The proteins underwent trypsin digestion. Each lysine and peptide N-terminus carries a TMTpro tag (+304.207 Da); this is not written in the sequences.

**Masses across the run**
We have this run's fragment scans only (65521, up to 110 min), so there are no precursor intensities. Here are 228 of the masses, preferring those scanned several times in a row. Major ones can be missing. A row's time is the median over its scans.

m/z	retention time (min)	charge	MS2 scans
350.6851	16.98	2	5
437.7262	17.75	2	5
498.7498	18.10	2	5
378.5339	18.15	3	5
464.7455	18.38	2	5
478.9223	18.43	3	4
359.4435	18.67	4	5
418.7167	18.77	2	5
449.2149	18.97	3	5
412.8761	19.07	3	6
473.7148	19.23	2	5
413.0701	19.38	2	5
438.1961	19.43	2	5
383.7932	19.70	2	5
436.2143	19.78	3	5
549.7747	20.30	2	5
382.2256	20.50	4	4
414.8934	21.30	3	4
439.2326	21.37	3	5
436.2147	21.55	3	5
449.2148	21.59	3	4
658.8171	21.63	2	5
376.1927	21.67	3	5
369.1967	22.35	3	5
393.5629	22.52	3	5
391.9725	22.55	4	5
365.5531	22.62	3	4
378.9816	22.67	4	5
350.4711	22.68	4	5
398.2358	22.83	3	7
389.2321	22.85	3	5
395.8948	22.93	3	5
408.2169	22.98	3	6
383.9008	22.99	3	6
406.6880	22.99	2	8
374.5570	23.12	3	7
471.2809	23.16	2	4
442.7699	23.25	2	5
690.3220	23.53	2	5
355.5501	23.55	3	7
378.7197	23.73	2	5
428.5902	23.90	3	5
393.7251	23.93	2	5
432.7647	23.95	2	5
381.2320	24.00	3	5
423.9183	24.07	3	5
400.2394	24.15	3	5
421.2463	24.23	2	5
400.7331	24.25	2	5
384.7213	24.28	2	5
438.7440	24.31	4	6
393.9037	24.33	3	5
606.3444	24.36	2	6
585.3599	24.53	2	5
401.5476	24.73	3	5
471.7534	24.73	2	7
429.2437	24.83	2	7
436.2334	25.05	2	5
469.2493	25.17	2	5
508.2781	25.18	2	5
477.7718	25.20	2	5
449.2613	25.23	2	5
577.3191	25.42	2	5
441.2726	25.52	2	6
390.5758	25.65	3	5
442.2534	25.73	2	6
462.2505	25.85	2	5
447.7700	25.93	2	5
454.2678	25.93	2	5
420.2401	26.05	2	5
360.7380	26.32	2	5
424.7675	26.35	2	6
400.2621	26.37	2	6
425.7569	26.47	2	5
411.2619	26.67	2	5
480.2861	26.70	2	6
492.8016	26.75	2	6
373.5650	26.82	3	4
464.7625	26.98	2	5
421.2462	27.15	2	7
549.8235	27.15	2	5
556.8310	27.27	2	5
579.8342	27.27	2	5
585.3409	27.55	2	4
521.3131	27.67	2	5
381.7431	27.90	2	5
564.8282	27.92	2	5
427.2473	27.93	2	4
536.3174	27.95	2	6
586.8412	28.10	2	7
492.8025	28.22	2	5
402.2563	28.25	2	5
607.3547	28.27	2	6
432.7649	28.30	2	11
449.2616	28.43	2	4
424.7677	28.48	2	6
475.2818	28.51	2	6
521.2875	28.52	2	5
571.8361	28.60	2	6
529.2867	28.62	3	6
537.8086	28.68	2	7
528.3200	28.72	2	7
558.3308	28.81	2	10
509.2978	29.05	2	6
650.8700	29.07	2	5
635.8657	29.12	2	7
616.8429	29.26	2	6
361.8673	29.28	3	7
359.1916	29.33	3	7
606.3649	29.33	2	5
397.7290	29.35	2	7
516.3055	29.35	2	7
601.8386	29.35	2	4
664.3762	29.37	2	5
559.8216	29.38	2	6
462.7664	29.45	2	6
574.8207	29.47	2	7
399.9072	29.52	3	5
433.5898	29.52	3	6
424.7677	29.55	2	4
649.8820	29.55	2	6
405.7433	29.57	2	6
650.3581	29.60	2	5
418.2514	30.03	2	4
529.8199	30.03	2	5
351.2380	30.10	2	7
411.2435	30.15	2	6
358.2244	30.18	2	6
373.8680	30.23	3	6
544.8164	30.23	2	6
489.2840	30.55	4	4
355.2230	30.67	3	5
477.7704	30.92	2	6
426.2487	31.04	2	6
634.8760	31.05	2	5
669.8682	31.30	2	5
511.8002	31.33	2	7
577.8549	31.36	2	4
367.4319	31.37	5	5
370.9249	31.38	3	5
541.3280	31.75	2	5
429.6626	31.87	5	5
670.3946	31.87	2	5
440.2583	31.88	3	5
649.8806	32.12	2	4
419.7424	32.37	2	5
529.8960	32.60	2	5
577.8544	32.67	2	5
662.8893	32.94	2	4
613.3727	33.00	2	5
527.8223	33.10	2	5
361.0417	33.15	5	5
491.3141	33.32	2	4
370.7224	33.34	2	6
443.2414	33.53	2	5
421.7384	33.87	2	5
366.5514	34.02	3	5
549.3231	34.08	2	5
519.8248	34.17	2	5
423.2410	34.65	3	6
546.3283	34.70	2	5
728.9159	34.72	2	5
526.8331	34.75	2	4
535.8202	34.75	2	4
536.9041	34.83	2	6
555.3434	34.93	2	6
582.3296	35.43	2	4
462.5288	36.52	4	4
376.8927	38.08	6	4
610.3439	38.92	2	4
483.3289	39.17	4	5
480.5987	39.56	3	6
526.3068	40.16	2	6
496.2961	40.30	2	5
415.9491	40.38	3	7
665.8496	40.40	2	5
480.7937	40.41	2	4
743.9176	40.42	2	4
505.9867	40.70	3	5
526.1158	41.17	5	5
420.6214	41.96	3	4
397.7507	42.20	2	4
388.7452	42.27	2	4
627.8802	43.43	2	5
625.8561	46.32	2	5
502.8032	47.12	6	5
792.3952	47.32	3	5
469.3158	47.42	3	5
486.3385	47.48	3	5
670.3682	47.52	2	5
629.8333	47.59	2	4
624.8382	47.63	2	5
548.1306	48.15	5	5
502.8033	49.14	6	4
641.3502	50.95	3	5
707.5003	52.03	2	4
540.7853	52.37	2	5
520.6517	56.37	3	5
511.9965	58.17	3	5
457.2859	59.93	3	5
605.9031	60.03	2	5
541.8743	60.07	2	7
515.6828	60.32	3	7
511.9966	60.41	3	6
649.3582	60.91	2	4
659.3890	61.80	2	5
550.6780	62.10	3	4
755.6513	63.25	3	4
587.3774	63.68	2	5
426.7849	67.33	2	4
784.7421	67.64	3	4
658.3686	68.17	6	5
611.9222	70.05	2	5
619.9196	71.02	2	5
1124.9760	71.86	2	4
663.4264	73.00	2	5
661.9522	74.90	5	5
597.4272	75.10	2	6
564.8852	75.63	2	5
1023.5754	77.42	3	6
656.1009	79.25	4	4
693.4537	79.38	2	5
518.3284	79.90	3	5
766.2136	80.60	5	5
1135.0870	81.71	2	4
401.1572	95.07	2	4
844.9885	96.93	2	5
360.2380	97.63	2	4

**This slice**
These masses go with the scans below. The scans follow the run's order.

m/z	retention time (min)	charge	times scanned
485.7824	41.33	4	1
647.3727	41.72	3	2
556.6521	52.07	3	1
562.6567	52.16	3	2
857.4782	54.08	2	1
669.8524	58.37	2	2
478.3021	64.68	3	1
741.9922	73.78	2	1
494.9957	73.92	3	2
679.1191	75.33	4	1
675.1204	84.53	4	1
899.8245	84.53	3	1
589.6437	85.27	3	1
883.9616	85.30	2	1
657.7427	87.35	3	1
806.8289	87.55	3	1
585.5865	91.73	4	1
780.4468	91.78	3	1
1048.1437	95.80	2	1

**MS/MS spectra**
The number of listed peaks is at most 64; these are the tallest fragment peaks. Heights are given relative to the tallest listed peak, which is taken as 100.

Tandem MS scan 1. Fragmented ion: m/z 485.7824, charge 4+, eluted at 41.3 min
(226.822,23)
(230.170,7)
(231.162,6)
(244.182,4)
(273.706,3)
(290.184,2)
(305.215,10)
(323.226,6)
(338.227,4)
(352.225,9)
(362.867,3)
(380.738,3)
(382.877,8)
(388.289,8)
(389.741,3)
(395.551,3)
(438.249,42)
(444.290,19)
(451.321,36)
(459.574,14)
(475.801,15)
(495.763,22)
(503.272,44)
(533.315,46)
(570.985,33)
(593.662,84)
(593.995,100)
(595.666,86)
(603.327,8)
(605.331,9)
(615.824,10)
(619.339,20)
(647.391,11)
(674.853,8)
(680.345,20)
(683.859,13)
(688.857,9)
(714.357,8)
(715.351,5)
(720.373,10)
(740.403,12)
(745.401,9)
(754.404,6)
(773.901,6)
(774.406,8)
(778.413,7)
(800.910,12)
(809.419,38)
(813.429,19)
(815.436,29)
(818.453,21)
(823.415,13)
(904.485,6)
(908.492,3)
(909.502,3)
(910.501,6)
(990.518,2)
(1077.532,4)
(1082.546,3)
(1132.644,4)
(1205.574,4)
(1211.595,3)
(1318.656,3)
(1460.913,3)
Identified fragments: 451.321 -> y1 +K; 475.801 -> y5²⁺; 533.315 -> y6²⁺ +D; 619.339 -> y8²⁺ +GD; 683.859 -> y9²⁺ +E; 740.403 -> y10²⁺ +I; 231.162 -> b1²⁺ +R; 352.225 -> b3²⁺ +IE; 380.738 -> b4²⁺ +G; 438.249 -> b5²⁺ +D; 990.518 -> b6 +D; 495.763 -> b6²⁺; 382.877 -> b7³⁺ +R; 688.857 -> b9²⁺ +TE; 459.574 -> b9³⁺; 745.401 -> b10²⁺ +L; 674.853 -> y9-H2O²⁺; 615.824 -> b8-NH3²⁺; 680.345 -> b9-NH3²⁺; 305.215 -> tag ion
Putative IDs:
- RIEGDDRTELK, very strong

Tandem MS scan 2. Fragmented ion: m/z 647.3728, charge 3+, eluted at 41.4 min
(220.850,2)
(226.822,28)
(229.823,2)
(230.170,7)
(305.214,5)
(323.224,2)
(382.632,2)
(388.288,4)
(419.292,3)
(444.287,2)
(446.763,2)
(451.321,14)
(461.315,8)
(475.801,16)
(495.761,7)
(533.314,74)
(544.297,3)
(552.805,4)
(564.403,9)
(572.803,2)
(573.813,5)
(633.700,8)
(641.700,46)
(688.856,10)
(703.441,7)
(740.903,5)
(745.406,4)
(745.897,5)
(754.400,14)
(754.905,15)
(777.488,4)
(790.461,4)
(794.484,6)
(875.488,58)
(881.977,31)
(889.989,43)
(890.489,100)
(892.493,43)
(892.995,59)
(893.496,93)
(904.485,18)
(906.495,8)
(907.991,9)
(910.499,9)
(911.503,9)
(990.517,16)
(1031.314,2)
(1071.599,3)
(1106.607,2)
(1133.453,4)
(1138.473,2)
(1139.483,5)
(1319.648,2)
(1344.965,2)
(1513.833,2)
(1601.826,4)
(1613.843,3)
The same neutral mass as scan 1, at another charge and at about the same time. Recurring here: scan 1's b6, b6²⁺, b9²⁺, b10²⁺, y1, y5²⁺ and y6²⁺.
Identified fragments: 451.321 -> y1 +K; 564.403 -> y2 +L; 475.801 -> y5²⁺ +RTE; 533.314 -> y6²⁺ +D; 461.315 -> b1 +R; 703.441 -> b3 +IE; 875.488 -> b5 +GD; 990.517 -> b6 +D; 495.761 -> b6²⁺; 573.813 -> b7²⁺ +R; 688.856 -> b9²⁺ +TE; 745.406 -> b10²⁺ +L; 641.700 -> parent-NH3³⁺; 305.214 -> tag ion
Putative IDs:
- RIEGDDRTELK, very strong

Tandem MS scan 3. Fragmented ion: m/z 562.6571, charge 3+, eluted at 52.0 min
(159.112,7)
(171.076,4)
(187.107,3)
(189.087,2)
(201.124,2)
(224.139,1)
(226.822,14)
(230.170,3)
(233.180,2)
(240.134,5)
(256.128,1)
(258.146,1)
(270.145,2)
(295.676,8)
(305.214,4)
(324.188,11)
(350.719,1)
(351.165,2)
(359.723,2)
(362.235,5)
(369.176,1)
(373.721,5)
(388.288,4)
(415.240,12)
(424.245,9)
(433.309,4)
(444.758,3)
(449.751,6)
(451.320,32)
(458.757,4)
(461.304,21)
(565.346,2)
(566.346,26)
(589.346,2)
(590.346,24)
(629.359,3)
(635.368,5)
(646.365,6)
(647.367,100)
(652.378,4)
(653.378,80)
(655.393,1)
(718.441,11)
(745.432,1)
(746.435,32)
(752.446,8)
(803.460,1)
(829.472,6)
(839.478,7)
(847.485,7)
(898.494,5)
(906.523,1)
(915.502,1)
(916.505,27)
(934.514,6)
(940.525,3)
Identified fragments: 451.320 -> y1 +K; 566.346 -> y2 +D; 653.378 -> y3 +S; 752.446 -> y4 +V; 839.478 -> y5 +S; 940.525 -> y6 +T; 362.235 -> b1 +G; 461.304 -> b2 +V; 590.346 -> b3 +E; 647.367 -> b4 +G; 746.435 -> b5 +V; 847.485 -> b6 +T; 934.514 -> b7 +S; 635.368 -> y3-H2O; 629.359 -> b4-H2O; 829.472 -> b6-H2O; 916.505 -> b7-H2O; 433.309 -> a2; 718.441 -> a5; 906.523 -> a7; 159.112 -> internal SV-CO; 171.076 -> internal TS-H2O; 187.107 -> internal SV; 189.087 -> internal TS; 201.124 -> internal VT; 240.134 -> internal GVT-H2O; 258.146 -> internal GVT; 305.214 -> tag ion
Putative IDs:
- GVEGVTSVSDK, very strong

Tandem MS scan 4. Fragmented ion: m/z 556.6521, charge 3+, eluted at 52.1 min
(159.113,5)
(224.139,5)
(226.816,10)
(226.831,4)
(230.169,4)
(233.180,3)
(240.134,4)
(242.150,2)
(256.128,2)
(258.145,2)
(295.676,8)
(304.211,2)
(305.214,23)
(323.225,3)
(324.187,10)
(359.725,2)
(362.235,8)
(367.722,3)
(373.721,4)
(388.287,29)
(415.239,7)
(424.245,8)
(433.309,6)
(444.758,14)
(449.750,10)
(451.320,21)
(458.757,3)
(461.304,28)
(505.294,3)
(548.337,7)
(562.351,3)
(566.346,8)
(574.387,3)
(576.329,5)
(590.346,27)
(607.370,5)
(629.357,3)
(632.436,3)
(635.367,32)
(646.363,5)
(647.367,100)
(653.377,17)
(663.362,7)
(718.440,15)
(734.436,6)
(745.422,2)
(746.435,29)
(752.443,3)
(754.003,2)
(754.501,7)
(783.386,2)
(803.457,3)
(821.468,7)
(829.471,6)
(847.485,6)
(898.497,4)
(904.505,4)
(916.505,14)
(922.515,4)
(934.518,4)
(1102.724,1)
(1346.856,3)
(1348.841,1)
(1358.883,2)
Against scan 3, this peptide measures about 18.01 Da lighter. Recurring here: that scan's b3, b4, b5, b6, y1, y2, y3 and y4. Shifted by that mass: scan 3's b7 to 916.505, y5 to 821.468, y6 to 922.515.
Identified fragments: 451.320 -> y1 +K; 566.346 -> y2 +D; 653.377 -> y3 +S; 752.443 -> y4 +V; 821.468 -> y5 +S[-18.0106]; 922.515 -> y6 +T; 362.235 -> b1 +G; 461.304 -> b2 +V; 590.346 -> b3 +E; 647.367 -> b4 +G; 746.435 -> b5 +V; 847.485 -> b6 +T; 916.505 -> b7 +S[-18.0106]; 548.337 -> y2-H2O; 635.367 -> y3-H2O; 734.436 -> y4-H2O; 367.722 -> y4-H2O²⁺; 803.457 -> y5-H2O; 904.505 -> y6-H2O; 629.357 -> b4-H2O; 829.471 -> b6-H2O; 898.497 -> b7-H2O; 433.309 -> a2; 562.351 -> a3; 718.440 -> a5; 240.134 -> internal GVT-H2O; 256.128 -> internal S[-18.0106]VS; 258.145 -> internal GVT; 305.214 -> tag ion
Putative IDs:
- GVEGVTS[-18.0106]VSDK, strong

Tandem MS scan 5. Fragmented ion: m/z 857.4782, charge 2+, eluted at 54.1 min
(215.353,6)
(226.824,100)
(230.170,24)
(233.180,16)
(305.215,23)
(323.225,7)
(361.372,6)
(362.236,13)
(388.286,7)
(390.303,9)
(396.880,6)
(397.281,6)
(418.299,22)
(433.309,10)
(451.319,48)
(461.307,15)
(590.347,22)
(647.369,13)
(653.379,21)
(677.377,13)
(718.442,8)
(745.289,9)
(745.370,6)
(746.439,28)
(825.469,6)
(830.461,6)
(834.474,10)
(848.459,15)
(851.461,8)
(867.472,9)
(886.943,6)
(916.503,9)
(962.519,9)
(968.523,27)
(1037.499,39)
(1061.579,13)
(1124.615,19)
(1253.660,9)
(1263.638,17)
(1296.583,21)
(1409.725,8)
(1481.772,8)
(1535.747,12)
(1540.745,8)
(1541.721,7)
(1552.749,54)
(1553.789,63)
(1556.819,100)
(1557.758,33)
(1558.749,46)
Against scan 3, this peptide measures about 27.99 Da heavier. Shared peaks include scan 3's b1, b2, b3, b4, b5, y1 and y3. Shifted by that mass: scan 3's b7 to 962.519, y5 to 867.472, y6 to 968.523.
Identified fragments: 451.319 -> y1 +K; 653.379 -> y3 +SD; 867.472 -> y5 +S[+27.9949]V; 968.523 -> y6 +T; 1124.615 -> y8 +GV; 1253.660 -> y9 +E; 362.236 -> b1 +G; 461.307 -> b2 +V; 590.347 -> b3 +E; 647.369 -> b4 +G; 746.439 -> b5 +V; 962.519 -> b7 +TS[+27.9949]; 1061.579 -> b8 +V; 1263.638 -> b10 +SD; 433.309 -> a2; 718.442 -> a5; 305.215 -> tag ion
Putative IDs:
- GVEGVTS[+27.9949]VSDK, strong

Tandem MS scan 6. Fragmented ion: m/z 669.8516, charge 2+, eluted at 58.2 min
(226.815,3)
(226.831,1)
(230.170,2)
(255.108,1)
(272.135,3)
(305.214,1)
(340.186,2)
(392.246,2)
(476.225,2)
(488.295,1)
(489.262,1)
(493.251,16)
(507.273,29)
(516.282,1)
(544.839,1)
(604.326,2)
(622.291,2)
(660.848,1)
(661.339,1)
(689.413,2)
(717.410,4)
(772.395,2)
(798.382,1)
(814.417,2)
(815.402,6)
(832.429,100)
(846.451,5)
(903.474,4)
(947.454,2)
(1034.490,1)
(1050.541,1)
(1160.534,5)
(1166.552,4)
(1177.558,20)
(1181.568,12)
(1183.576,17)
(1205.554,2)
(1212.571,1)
Identified fragments: 493.251 -> y4; 622.291 -> y5 +E; 832.429 -> y7 +PL; 947.454 -> y8 +D; 392.246 -> b1 +S; 507.273 -> b2 +D; 604.326 -> b3 +P; 717.410 -> b4 +L; 846.451 -> b5 +E; 903.474 -> b6 +G; 1050.541 -> b7 +F; 272.135 -> y2-NH3; 476.225 -> y4-NH3; 814.417 -> y7-H2O; 815.402 -> y7-NH3; 489.262 -> b2-H2O; 689.413 -> a4; 660.848 -> parent-H2O²⁺; 661.339 -> parent-NH3²⁺; 340.186 -> internal PLE; 305.214 -> tag ion
Putative IDs:
- SDPLEGFNR, very strong

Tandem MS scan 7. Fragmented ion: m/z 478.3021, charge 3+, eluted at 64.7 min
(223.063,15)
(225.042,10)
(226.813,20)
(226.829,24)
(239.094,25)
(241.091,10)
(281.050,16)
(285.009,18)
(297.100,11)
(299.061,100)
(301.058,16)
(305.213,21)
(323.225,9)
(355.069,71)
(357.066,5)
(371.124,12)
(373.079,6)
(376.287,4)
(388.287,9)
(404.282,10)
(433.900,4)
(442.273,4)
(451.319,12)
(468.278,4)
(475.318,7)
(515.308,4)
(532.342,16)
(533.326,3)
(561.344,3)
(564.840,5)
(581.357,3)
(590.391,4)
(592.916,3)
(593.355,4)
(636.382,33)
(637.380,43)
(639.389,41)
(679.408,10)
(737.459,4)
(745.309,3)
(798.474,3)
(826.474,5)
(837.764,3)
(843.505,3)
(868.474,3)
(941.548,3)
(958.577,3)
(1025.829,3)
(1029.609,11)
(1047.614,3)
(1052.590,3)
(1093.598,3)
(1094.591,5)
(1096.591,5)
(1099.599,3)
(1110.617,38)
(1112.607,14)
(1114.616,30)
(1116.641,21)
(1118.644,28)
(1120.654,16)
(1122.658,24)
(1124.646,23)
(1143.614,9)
Identified fragments: 958.577 -> y5; 1029.609 -> y6 +A; 515.308 -> y6²⁺; 404.282 -> b1 +V; 475.318 -> b2 +A; 532.342 -> b3 +G; 679.408 -> b4 +F; 826.474 -> b5 +F; 590.391 -> y2-NH3; 737.459 -> y3-NH3; 941.548 -> y5-NH3; 376.287 -> a1; 305.213 -> tag ion
Putative IDs:
- VAGFFKR, moderate

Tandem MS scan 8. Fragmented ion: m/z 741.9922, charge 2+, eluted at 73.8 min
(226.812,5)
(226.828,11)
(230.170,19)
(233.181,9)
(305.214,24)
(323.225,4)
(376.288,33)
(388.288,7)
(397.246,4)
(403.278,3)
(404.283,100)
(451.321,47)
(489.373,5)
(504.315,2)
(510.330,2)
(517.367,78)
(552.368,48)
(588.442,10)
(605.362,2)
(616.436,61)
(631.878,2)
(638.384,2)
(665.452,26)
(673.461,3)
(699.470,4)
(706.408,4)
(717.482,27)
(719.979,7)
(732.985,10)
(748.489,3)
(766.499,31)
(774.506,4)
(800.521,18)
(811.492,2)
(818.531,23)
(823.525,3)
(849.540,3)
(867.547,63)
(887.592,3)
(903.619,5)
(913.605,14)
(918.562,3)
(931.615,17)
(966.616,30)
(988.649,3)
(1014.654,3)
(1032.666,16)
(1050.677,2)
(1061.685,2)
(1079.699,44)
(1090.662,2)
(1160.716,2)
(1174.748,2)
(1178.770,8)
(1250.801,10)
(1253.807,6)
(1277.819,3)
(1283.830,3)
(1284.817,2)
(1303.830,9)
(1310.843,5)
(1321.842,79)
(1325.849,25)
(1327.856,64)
Identified fragments: 451.321 -> y1 +K; 552.368 -> y2 +T; 665.452 -> y3 +L; 766.499 -> y4 +T; 867.547 -> y5 +T; 966.616 -> y6 +V; 1079.699 -> y7 +L; 404.283 -> b1 +V; 517.367 -> b2 +L; 616.436 -> b3 +V; 717.482 -> b4 +T; 818.531 -> b5 +T; 931.615 -> b6 +L; 1032.666 -> b7 +T; 748.489 -> y4-H2O; 849.540 -> y5-H2O; 1061.685 -> y7-H2O; 699.470 -> b4-H2O; 800.521 -> b5-H2O; 913.605 -> b6-H2O; 1014.654 -> b7-H2O; 376.288 -> a1; 489.373 -> a2; 588.442 -> a3; 903.619 -> a6; 732.985 -> parent-H2O²⁺; 305.214 -> tag ion
Putative IDs:
- VLVTTLTK, very strong

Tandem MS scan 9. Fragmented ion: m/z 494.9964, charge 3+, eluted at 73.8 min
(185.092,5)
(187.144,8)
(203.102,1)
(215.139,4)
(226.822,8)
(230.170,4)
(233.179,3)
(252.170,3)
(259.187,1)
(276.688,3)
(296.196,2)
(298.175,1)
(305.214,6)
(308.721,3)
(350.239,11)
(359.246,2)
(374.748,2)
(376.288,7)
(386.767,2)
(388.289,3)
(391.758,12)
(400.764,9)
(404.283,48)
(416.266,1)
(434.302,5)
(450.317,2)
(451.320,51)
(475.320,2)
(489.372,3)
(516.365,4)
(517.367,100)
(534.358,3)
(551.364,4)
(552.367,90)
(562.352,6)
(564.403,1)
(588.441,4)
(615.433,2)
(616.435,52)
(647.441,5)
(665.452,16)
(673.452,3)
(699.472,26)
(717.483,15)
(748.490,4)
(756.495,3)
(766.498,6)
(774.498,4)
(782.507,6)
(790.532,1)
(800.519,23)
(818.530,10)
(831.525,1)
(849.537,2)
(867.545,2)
Same neutral mass as scan 8, in a different charge state and at about the same time. The peaks in common include that scan's b3, b4, b5, y1, y2, y3, y4 and y5.
Identified fragments: 451.320 -> y1 +K; 552.367 -> y2 +T; 276.688 -> y2²⁺; 665.452 -> y3 +L; 766.498 -> y4 +T; 867.545 -> y5 +T; 404.283 -> b1 +V; 517.367 -> b2 +L; 616.435 -> b3 +V; 717.483 -> b4 +T; 818.530 -> b5 +T; 534.358 -> y2-H2O; 647.441 -> y3-H2O; 748.490 -> y4-H2O; 374.748 -> y4-H2O²⁺; 849.537 -> y5-H2O; 699.472 -> b4-H2O; 800.519 -> b5-H2O; 376.288 -> a1; 489.372 -> a2; 588.441 -> a3; 790.532 -> a5; 185.092 -> internal TT-H2O; 187.144 -> internal TL-CO; 203.102 -> internal TT; 215.139 -> internal TL; 305.214 -> tag ion
Putative IDs:
- VLVTTLTK, very strong

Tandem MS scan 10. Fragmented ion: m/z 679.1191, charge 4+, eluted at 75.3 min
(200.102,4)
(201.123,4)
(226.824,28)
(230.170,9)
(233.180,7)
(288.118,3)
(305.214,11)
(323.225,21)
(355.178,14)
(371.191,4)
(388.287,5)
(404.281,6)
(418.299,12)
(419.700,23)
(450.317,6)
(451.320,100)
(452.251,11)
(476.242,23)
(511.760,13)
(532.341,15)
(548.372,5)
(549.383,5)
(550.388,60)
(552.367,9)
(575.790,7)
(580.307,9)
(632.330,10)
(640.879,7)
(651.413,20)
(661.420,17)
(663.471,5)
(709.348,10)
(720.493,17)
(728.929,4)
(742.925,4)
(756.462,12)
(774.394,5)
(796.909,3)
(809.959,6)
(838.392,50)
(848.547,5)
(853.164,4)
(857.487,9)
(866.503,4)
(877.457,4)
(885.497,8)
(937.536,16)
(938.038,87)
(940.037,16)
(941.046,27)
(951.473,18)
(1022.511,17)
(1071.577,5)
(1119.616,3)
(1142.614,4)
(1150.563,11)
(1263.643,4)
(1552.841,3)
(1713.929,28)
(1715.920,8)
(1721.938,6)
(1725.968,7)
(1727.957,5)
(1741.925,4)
Identified fragments: 451.320 -> y1 +K; 550.388 -> y2 +V; 663.471 -> y3 +L; 720.493 -> y4 +G; 848.547 -> y6 +GA; 452.251 -> b1 +M[+15.9949]; 580.307 -> b2 +Q; 709.348 -> b3 +E; 838.392 -> b4 +E; 951.473 -> b5 +I; 1022.511 -> b6 +A; 1150.563 -> b7 +Q; 1263.643 -> b8 +L; 774.394 -> b4-CH4SO; 288.118 -> internal TGE; 371.191 -> internal QLE; 305.214 -> tag ion
Putative IDs:
- M[+15.9949]QEEIAQLEVTGESGAGLVK, very strong

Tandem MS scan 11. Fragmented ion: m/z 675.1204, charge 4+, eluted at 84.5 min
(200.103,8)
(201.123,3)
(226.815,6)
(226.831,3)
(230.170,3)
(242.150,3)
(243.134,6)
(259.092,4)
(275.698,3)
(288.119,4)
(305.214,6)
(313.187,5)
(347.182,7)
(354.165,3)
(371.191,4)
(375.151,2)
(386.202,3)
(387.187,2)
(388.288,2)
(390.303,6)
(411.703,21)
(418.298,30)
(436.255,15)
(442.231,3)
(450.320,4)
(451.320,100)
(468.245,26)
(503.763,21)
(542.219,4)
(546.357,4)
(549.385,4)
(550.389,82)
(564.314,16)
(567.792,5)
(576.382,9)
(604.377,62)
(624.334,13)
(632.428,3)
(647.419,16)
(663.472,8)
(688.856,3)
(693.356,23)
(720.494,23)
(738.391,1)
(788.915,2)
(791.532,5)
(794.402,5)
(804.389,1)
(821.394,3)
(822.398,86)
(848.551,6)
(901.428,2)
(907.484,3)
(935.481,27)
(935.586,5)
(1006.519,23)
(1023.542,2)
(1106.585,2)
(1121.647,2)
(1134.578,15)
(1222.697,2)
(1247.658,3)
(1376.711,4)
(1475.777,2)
Against scan 10, the neutral mass is about 15.99 Da lighter. Shared peaks include that scan's y1, y2, y3, y4 and y6. Shifted by that mass: that scan's b1 to 436.255, b2 to 564.314, b3 to 693.356, b4 to 822.398, b5 to 935.481.
Identified fragments: 451.320 -> y1 +K; 550.389 -> y2 +V; 275.698 -> y2²⁺; 663.472 -> y3 +L; 720.494 -> y4 +G; 791.532 -> y5 +A; 848.551 -> y6 +G; 935.586 -> y7 +S; 1121.647 -> y9 +GE; 1222.697 -> y10 +T; 436.255 -> b1 +M; 564.314 -> b2 +Q; 693.356 -> b3 +E; 822.398 -> b4 +E; 935.481 -> b5 +I; 1006.519 -> b6 +A; 1134.578 -> b7 +Q; 1247.658 -> b8 +L; 1376.711 -> b9 +E; 1475.777 -> b10 +V; 804.389 -> b4-H2O; 794.402 -> a4; 907.484 -> a5; 1106.585 -> a7; 200.103 -> internal AQ; 201.123 -> internal VT; 242.150 -> internal QL; 243.134 -> internal EI; 259.092 -> internal EE; 288.119 -> internal TGE; 313.187 -> internal IAQ; 371.191 -> internal QLE; 375.151 -> internal TGES; 387.187 -> internal EVTG; 442.231 -> internal EIAQ; 305.214 -> tag ion
Putative IDs:
- MQEEIAQLEVTGESGAGLVK, very strong

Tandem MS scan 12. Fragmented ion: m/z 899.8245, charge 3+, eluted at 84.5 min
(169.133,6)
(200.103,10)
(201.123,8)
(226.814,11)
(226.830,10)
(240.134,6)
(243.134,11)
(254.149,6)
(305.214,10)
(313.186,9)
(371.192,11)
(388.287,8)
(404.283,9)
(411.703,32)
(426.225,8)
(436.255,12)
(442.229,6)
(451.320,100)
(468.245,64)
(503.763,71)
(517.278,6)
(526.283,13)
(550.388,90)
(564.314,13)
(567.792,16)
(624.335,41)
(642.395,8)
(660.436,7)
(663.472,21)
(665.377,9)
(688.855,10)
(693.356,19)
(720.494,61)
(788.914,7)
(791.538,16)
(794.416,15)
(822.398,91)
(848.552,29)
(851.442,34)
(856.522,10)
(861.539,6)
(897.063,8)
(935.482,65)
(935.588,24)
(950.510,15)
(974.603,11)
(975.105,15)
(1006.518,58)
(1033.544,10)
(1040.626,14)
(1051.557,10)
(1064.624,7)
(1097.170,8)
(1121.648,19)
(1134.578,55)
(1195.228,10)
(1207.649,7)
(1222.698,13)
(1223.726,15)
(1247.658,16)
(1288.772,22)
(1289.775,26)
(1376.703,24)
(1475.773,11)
Same neutral mass as scan 11, at another charge and at about the same time. Recurring here: that scan's y2, y3, y4, y5, y6, y7, y9 and y10.
Identified fragments: 451.320 -> y1 +K; 550.388 -> y2 +V; 663.472 -> y3 +L; 720.494 -> y4 +G; 791.538 -> y5 +A; 848.552 -> y6 +G; 935.588 -> y7 +S; 1064.624 -> y8 +E; 1121.648 -> y9 +G; 1222.698 -> y10 +T; 436.255 -> b1 +M; 564.314 -> b2 +Q; 693.356 -> b3 +E; 822.398 -> b4 +E; 935.482 -> b5 +I; 1006.518 -> b6 +A; 1134.578 -> b7 +Q; 1247.658 -> b8 +L; 1376.703 -> b9 +E; 1475.773 -> b10 +V; 200.103 -> internal AQ; 201.123 -> internal VT; 243.134 -> internal EI; 313.186 -> internal IAQ; 371.192 -> internal QLE; 442.229 -> internal EIAQ; 305.214 -> tag ion
Putative IDs:
- MQEEIAQLEVTGESGAGLVK, very strong
Probably mixed in: VSSSEGVTVGPVLMGVAKPVHVLTPIASVR, 4+, precursor 899.53. Ions: 642.395 -> y6; 665.377 -> b4; 794.416 -> b5; 851.442 -> b6; 856.522 -> y8; 950.510 -> b7; 1051.557 -> b8; 1207.649 -> b10; 1288.772 -> y12

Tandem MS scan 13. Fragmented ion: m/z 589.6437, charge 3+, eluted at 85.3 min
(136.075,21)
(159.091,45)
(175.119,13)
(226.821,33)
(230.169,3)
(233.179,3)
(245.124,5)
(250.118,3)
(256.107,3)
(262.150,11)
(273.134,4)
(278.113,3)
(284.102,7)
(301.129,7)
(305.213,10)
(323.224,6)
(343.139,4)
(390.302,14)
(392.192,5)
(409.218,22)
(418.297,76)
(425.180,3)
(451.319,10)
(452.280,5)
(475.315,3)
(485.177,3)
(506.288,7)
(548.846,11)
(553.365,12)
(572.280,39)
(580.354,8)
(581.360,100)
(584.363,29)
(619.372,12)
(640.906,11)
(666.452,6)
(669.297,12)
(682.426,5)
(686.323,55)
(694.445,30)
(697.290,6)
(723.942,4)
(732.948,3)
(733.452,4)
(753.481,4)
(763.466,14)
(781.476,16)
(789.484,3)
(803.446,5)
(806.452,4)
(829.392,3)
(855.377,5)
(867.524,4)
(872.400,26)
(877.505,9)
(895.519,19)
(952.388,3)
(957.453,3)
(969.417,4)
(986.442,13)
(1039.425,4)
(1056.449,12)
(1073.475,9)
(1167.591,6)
Identified fragments: 175.119 -> y1 +R; 262.150 -> y2 +S; 409.218 -> y3 +F; 572.280 -> y4 +Y; 686.323 -> y5 +N; 872.400 -> y6 +W; 986.442 -> y7 +N; 1073.475 -> y8 +S; 418.297 -> b1 +L; 581.360 -> b2 +Y; 694.445 -> b3 +L; 781.476 -> b4 +S; 895.519 -> b5 +N; 245.124 -> y2-NH3; 392.192 -> y3-NH3; 669.297 -> y5-NH3; 855.377 -> y6-NH3; 969.417 -> y7-NH3; 1056.449 -> y8-NH3; 763.466 -> b4-H2O; 877.505 -> b5-H2O; 390.302 -> a1; 553.365 -> a2; 666.452 -> a3; 753.481 -> a4; 867.524 -> a5; 250.118 -> internal NY-CO; 273.134 -> internal NW-CO; 278.113 -> internal NY; 301.129 -> internal NW; 425.180 -> internal NYF; 136.075 -> Imm-Y; 159.091 -> Imm-W; 305.213 -> tag ion
Putative IDs:
- LYLSNWNYFSR, very strong

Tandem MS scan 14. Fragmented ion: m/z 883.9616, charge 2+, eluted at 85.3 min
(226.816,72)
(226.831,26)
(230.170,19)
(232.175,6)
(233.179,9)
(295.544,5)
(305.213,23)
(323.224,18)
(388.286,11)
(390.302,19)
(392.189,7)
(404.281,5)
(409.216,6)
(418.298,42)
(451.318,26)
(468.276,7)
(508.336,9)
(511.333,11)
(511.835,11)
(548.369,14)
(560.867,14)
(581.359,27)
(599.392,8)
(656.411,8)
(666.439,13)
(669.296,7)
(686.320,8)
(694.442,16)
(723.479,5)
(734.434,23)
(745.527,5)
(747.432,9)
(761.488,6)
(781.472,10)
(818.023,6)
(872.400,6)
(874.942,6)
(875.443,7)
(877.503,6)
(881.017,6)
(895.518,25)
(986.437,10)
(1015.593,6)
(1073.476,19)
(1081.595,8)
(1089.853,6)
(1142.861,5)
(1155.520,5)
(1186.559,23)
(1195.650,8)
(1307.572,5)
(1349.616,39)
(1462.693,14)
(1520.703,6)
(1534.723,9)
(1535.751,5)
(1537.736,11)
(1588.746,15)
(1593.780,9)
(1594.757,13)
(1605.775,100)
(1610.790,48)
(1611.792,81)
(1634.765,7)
Same neutral mass as scan 13, in a different charge state and at about the same time. Recurring here: that scan's b3, b4, b5, y3, y5, y6, y7 and y8.
Identified fragments: 409.216 -> y3 +FSR; 686.320 -> y5 +NY; 872.400 -> y6 +W; 986.437 -> y7 +N; 1073.476 -> y8 +S; 1186.559 -> y9 +L; 1349.616 -> y10 +Y; 418.298 -> b1 +L; 581.359 -> b2 +Y; 694.442 -> b3 +L; 781.472 -> b4 +S; 895.518 -> b5 +N; 1081.595 -> b6 +W; 1195.650 -> b7 +N; 392.189 -> y3-NH3; 669.296 -> y5-NH3; 877.503 -> b5-H2O; 390.302 -> a1; 666.439 -> a3; 874.942 -> parent-H2O²⁺; 875.443 -> parent-NH3²⁺; 305.213 -> tag ion
Putative IDs:
- LYLSNWNYFSR, very strong

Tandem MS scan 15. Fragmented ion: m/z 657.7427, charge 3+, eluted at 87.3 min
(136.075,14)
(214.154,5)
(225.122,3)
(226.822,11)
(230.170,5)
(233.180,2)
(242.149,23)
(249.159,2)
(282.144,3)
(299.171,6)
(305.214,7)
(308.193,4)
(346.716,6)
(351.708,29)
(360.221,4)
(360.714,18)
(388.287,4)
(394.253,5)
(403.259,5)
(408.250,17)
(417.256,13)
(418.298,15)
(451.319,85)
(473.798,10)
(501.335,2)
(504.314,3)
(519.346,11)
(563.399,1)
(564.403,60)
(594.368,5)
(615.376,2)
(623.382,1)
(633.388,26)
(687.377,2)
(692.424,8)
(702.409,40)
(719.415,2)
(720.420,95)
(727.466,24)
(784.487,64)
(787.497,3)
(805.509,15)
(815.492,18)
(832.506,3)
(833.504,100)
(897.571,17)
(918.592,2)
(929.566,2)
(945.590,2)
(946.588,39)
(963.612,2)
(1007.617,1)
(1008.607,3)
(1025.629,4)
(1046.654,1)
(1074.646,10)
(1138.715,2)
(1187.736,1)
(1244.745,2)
Identified fragments: 451.319 -> y1 +K; 564.403 -> y2 +L; 727.466 -> y3 +Y; 784.487 -> y4 +G; 897.571 -> y5 +L; 1025.629 -> y6 +Q; 1138.715 -> y7 +I; 418.298 -> b1 +L; 519.346 -> b2 +T; 633.388 -> b3 +N; 720.420 -> b4 +S; 833.504 -> b5 +I; 946.588 -> b6 +I; 1074.646 -> b7 +Q; 1187.736 -> b8 +L; 1244.745 -> b9 +G; 1008.607 -> y6-NH3; 501.335 -> b2-H2O; 615.376 -> b3-H2O; 702.409 -> b4-H2O; 815.492 -> b5-H2O; 929.566 -> b6-NH3; 692.424 -> a4; 805.509 -> a5; 918.592 -> a6; 1046.654 -> a7; 214.154 -> internal IQ-CO; 242.149 -> internal IQ; 299.171 -> internal QLG; 136.075 -> Imm-Y; 305.214 -> tag ion
Putative IDs:
- LTNSIIQLGYLK, very strong

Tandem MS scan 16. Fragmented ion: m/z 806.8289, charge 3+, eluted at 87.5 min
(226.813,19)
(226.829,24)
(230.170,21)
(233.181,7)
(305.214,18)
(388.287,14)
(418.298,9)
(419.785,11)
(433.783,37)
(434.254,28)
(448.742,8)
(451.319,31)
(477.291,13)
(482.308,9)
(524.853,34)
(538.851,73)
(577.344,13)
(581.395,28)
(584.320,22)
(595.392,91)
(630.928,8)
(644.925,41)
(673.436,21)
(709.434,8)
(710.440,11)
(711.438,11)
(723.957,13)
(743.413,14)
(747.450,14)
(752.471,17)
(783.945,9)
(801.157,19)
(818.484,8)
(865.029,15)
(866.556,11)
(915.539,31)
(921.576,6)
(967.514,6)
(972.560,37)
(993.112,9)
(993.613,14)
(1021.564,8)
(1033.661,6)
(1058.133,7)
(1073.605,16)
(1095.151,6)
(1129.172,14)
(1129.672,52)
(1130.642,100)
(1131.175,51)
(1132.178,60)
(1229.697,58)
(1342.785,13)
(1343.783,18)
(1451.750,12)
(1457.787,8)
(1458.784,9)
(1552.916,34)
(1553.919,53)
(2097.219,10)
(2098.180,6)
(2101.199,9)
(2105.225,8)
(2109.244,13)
Identified fragments: 577.344 -> y5; 747.450 -> y7 +GL; 818.484 -> y8 +A; 915.539 -> y9 +P; 972.560 -> y10 +G; 1073.605 -> y11 +T; 1229.697 -> y13 +VG; 1342.785 -> y14 +I; 1552.916 -> y16 +PL; 993.112 -> y17²⁺ +K; 434.254 -> b1 +E; 866.556 -> b2 +K; 433.783 -> b2²⁺; 482.308 -> b3²⁺ +P; 538.851 -> b4²⁺ +L; 595.392 -> b5²⁺ +I; 644.925 -> b6²⁺ +V; 673.436 -> b7²⁺ +G; 723.957 -> b8²⁺ +T; 752.471 -> b9²⁺ +G; 865.029 -> b12²⁺ +PAG; 921.576 -> b13²⁺ +L; 801.157 -> parent-NH3³⁺; 305.214 -> tag ion; 993.613 -> y17²⁺ iso1; 1343.783 -> y14 iso1; 1553.919 -> y16 iso1
Putative IDs:
- EKPLIVGTGPAGLFAALR, very strong

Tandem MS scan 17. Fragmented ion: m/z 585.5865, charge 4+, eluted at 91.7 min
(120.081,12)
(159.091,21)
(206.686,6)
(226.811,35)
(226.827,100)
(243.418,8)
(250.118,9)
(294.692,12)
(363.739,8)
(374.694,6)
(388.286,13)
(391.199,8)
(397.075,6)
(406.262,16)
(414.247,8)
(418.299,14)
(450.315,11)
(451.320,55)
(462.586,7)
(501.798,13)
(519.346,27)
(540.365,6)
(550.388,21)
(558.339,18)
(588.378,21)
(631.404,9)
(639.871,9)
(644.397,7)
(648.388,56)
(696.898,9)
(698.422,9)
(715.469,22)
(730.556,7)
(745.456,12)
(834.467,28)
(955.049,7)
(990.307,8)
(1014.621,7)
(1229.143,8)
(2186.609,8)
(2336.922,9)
Identified fragments: 451.320 -> y1 +K; 588.378 -> y2 +H; 294.692 -> y2²⁺; 501.798 -> y6²⁺; 558.339 -> y7²⁺ +I; 639.871 -> y8²⁺ +Y; 696.898 -> y9²⁺ +N; 406.262 -> b1 +T; 519.346 -> b2 +I; 648.388 -> b3 +E; 834.467 -> b4 +W; 391.199 -> internal LNY; 159.091 -> Imm-W
Putative IDs:
- TIEWLNYIATELHK, moderate
- TLEWLNYIATELHK, very weak
The I/L forms fit the peaks equally well.

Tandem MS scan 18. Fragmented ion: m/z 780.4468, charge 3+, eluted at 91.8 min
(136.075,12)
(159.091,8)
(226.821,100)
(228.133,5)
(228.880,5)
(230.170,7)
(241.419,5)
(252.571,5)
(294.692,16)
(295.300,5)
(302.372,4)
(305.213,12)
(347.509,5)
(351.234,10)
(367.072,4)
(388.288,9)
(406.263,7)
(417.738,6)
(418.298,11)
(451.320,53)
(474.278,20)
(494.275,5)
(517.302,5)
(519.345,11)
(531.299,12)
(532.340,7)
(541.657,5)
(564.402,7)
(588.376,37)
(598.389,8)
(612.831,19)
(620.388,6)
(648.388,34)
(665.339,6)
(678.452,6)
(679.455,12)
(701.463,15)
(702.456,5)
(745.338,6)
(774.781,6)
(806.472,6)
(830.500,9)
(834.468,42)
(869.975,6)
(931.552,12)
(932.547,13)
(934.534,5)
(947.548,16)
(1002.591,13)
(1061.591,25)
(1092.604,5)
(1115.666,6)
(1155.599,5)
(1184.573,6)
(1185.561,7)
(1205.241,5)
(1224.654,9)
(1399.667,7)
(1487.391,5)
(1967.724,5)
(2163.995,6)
Identified fragments: 451.320 -> y1 +K; 588.376 -> y2 +H; 294.692 -> y2²⁺; 701.463 -> y3 +L; 351.234 -> y3²⁺; 830.500 -> y4 +E; 931.552 -> y5 +T; 1002.591 -> y6 +A; 1115.666 -> y7 +I; 406.263 -> b1 +T; 519.345 -> b2 +I; 648.388 -> b3 +E; 834.468 -> b4 +W; 947.548 -> b5 +L; 1061.591 -> b6 +N; 1224.654 -> b7 +Y; 620.388 -> a3; 806.472 -> a4; 228.133 -> internal LN; 136.075 -> Imm-Y; 159.091 -> Imm-W; 305.213 -> tag ion
Putative IDs:
- TIEWLNYIATELHK, moderate
- TLEWLNYIATELHK, very weak
The I/L forms fit the peaks equally well.

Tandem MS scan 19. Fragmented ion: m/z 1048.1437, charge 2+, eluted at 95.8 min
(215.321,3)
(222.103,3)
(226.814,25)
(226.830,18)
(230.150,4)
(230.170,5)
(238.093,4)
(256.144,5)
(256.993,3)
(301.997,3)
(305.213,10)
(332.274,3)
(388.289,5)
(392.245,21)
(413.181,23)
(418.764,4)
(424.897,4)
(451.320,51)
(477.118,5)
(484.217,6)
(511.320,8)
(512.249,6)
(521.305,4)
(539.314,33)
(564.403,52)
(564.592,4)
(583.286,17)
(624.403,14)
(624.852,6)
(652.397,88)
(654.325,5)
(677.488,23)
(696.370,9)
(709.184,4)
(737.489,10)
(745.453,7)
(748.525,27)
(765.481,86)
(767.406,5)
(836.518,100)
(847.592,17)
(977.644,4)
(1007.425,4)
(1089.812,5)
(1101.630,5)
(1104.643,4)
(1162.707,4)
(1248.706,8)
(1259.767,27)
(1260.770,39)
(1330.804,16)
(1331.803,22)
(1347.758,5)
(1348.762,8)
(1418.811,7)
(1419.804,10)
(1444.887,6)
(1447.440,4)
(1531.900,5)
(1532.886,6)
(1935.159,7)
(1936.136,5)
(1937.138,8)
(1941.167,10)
Identified fragments: 451.320 -> y1 +K; 564.403 -> y2 +L; 677.488 -> y3 +I; 748.525 -> y4 +A; 847.592 -> y5 +V; 1162.707 -> y7 +WE; 1259.767 -> y8 +P; 1330.804 -> y9 +A; 392.245 -> b1 +S; 539.314 -> b2 +F; 652.397 -> b3 +L; 765.481 -> b4 +I; 836.518 -> b5 +A; 1347.758 -> b9; 1418.811 -> b10 +A; 521.305 -> b2-H2O; 1101.630 -> b7-H2O; 511.320 -> a2; 624.403 -> a3; 737.489 -> a4; 413.181 -> internal PWE; 484.217 -> internal APWE; 512.249 -> internal PWEV; 583.286 -> internal PWEVA; 696.370 -> internal PWEVAI; 305.213 -> tag ion; 1260.770 -> y8 iso1; 1331.803 -> y9 iso1; 1348.762 -> b9 iso1; 1419.804 -> b10 iso1
Putative IDs:
- SFLIAPWEVAILK, very strong

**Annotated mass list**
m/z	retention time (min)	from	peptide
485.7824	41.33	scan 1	RIEGDDRTELK
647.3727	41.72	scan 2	RIEGDDRTELK
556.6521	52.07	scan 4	GVEGVTS[-18.0106]VSDK
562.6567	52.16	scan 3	GVEGVTSVSDK
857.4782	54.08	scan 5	GVEGVTS[+27.9949]VSDK
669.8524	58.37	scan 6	SDPLEGFNR
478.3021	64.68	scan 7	VAGFFKR (uncertain)
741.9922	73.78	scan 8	VLVTTLTK
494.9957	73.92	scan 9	VLVTTLTK
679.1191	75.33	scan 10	M[+15.9949]QEEIAQLEVTGESGAGLVK
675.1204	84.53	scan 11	MQEEIAQLEVTGESGAGLVK
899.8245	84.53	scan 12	MQEEIAQLEVTGESGAGLVK
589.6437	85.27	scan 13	LYLSNWNYFSR
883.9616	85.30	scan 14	LYLSNWNYFSR
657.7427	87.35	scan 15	LTNSIIQLGYLK
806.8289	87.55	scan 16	EKPLIVGTGPAGLFAALR
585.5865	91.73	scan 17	TIEWLNYIATELHK (I or L uncertain)
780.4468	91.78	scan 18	TIEWLNYIATELHK (I or L uncertain)
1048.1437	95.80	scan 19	SFLIAPWEVAILK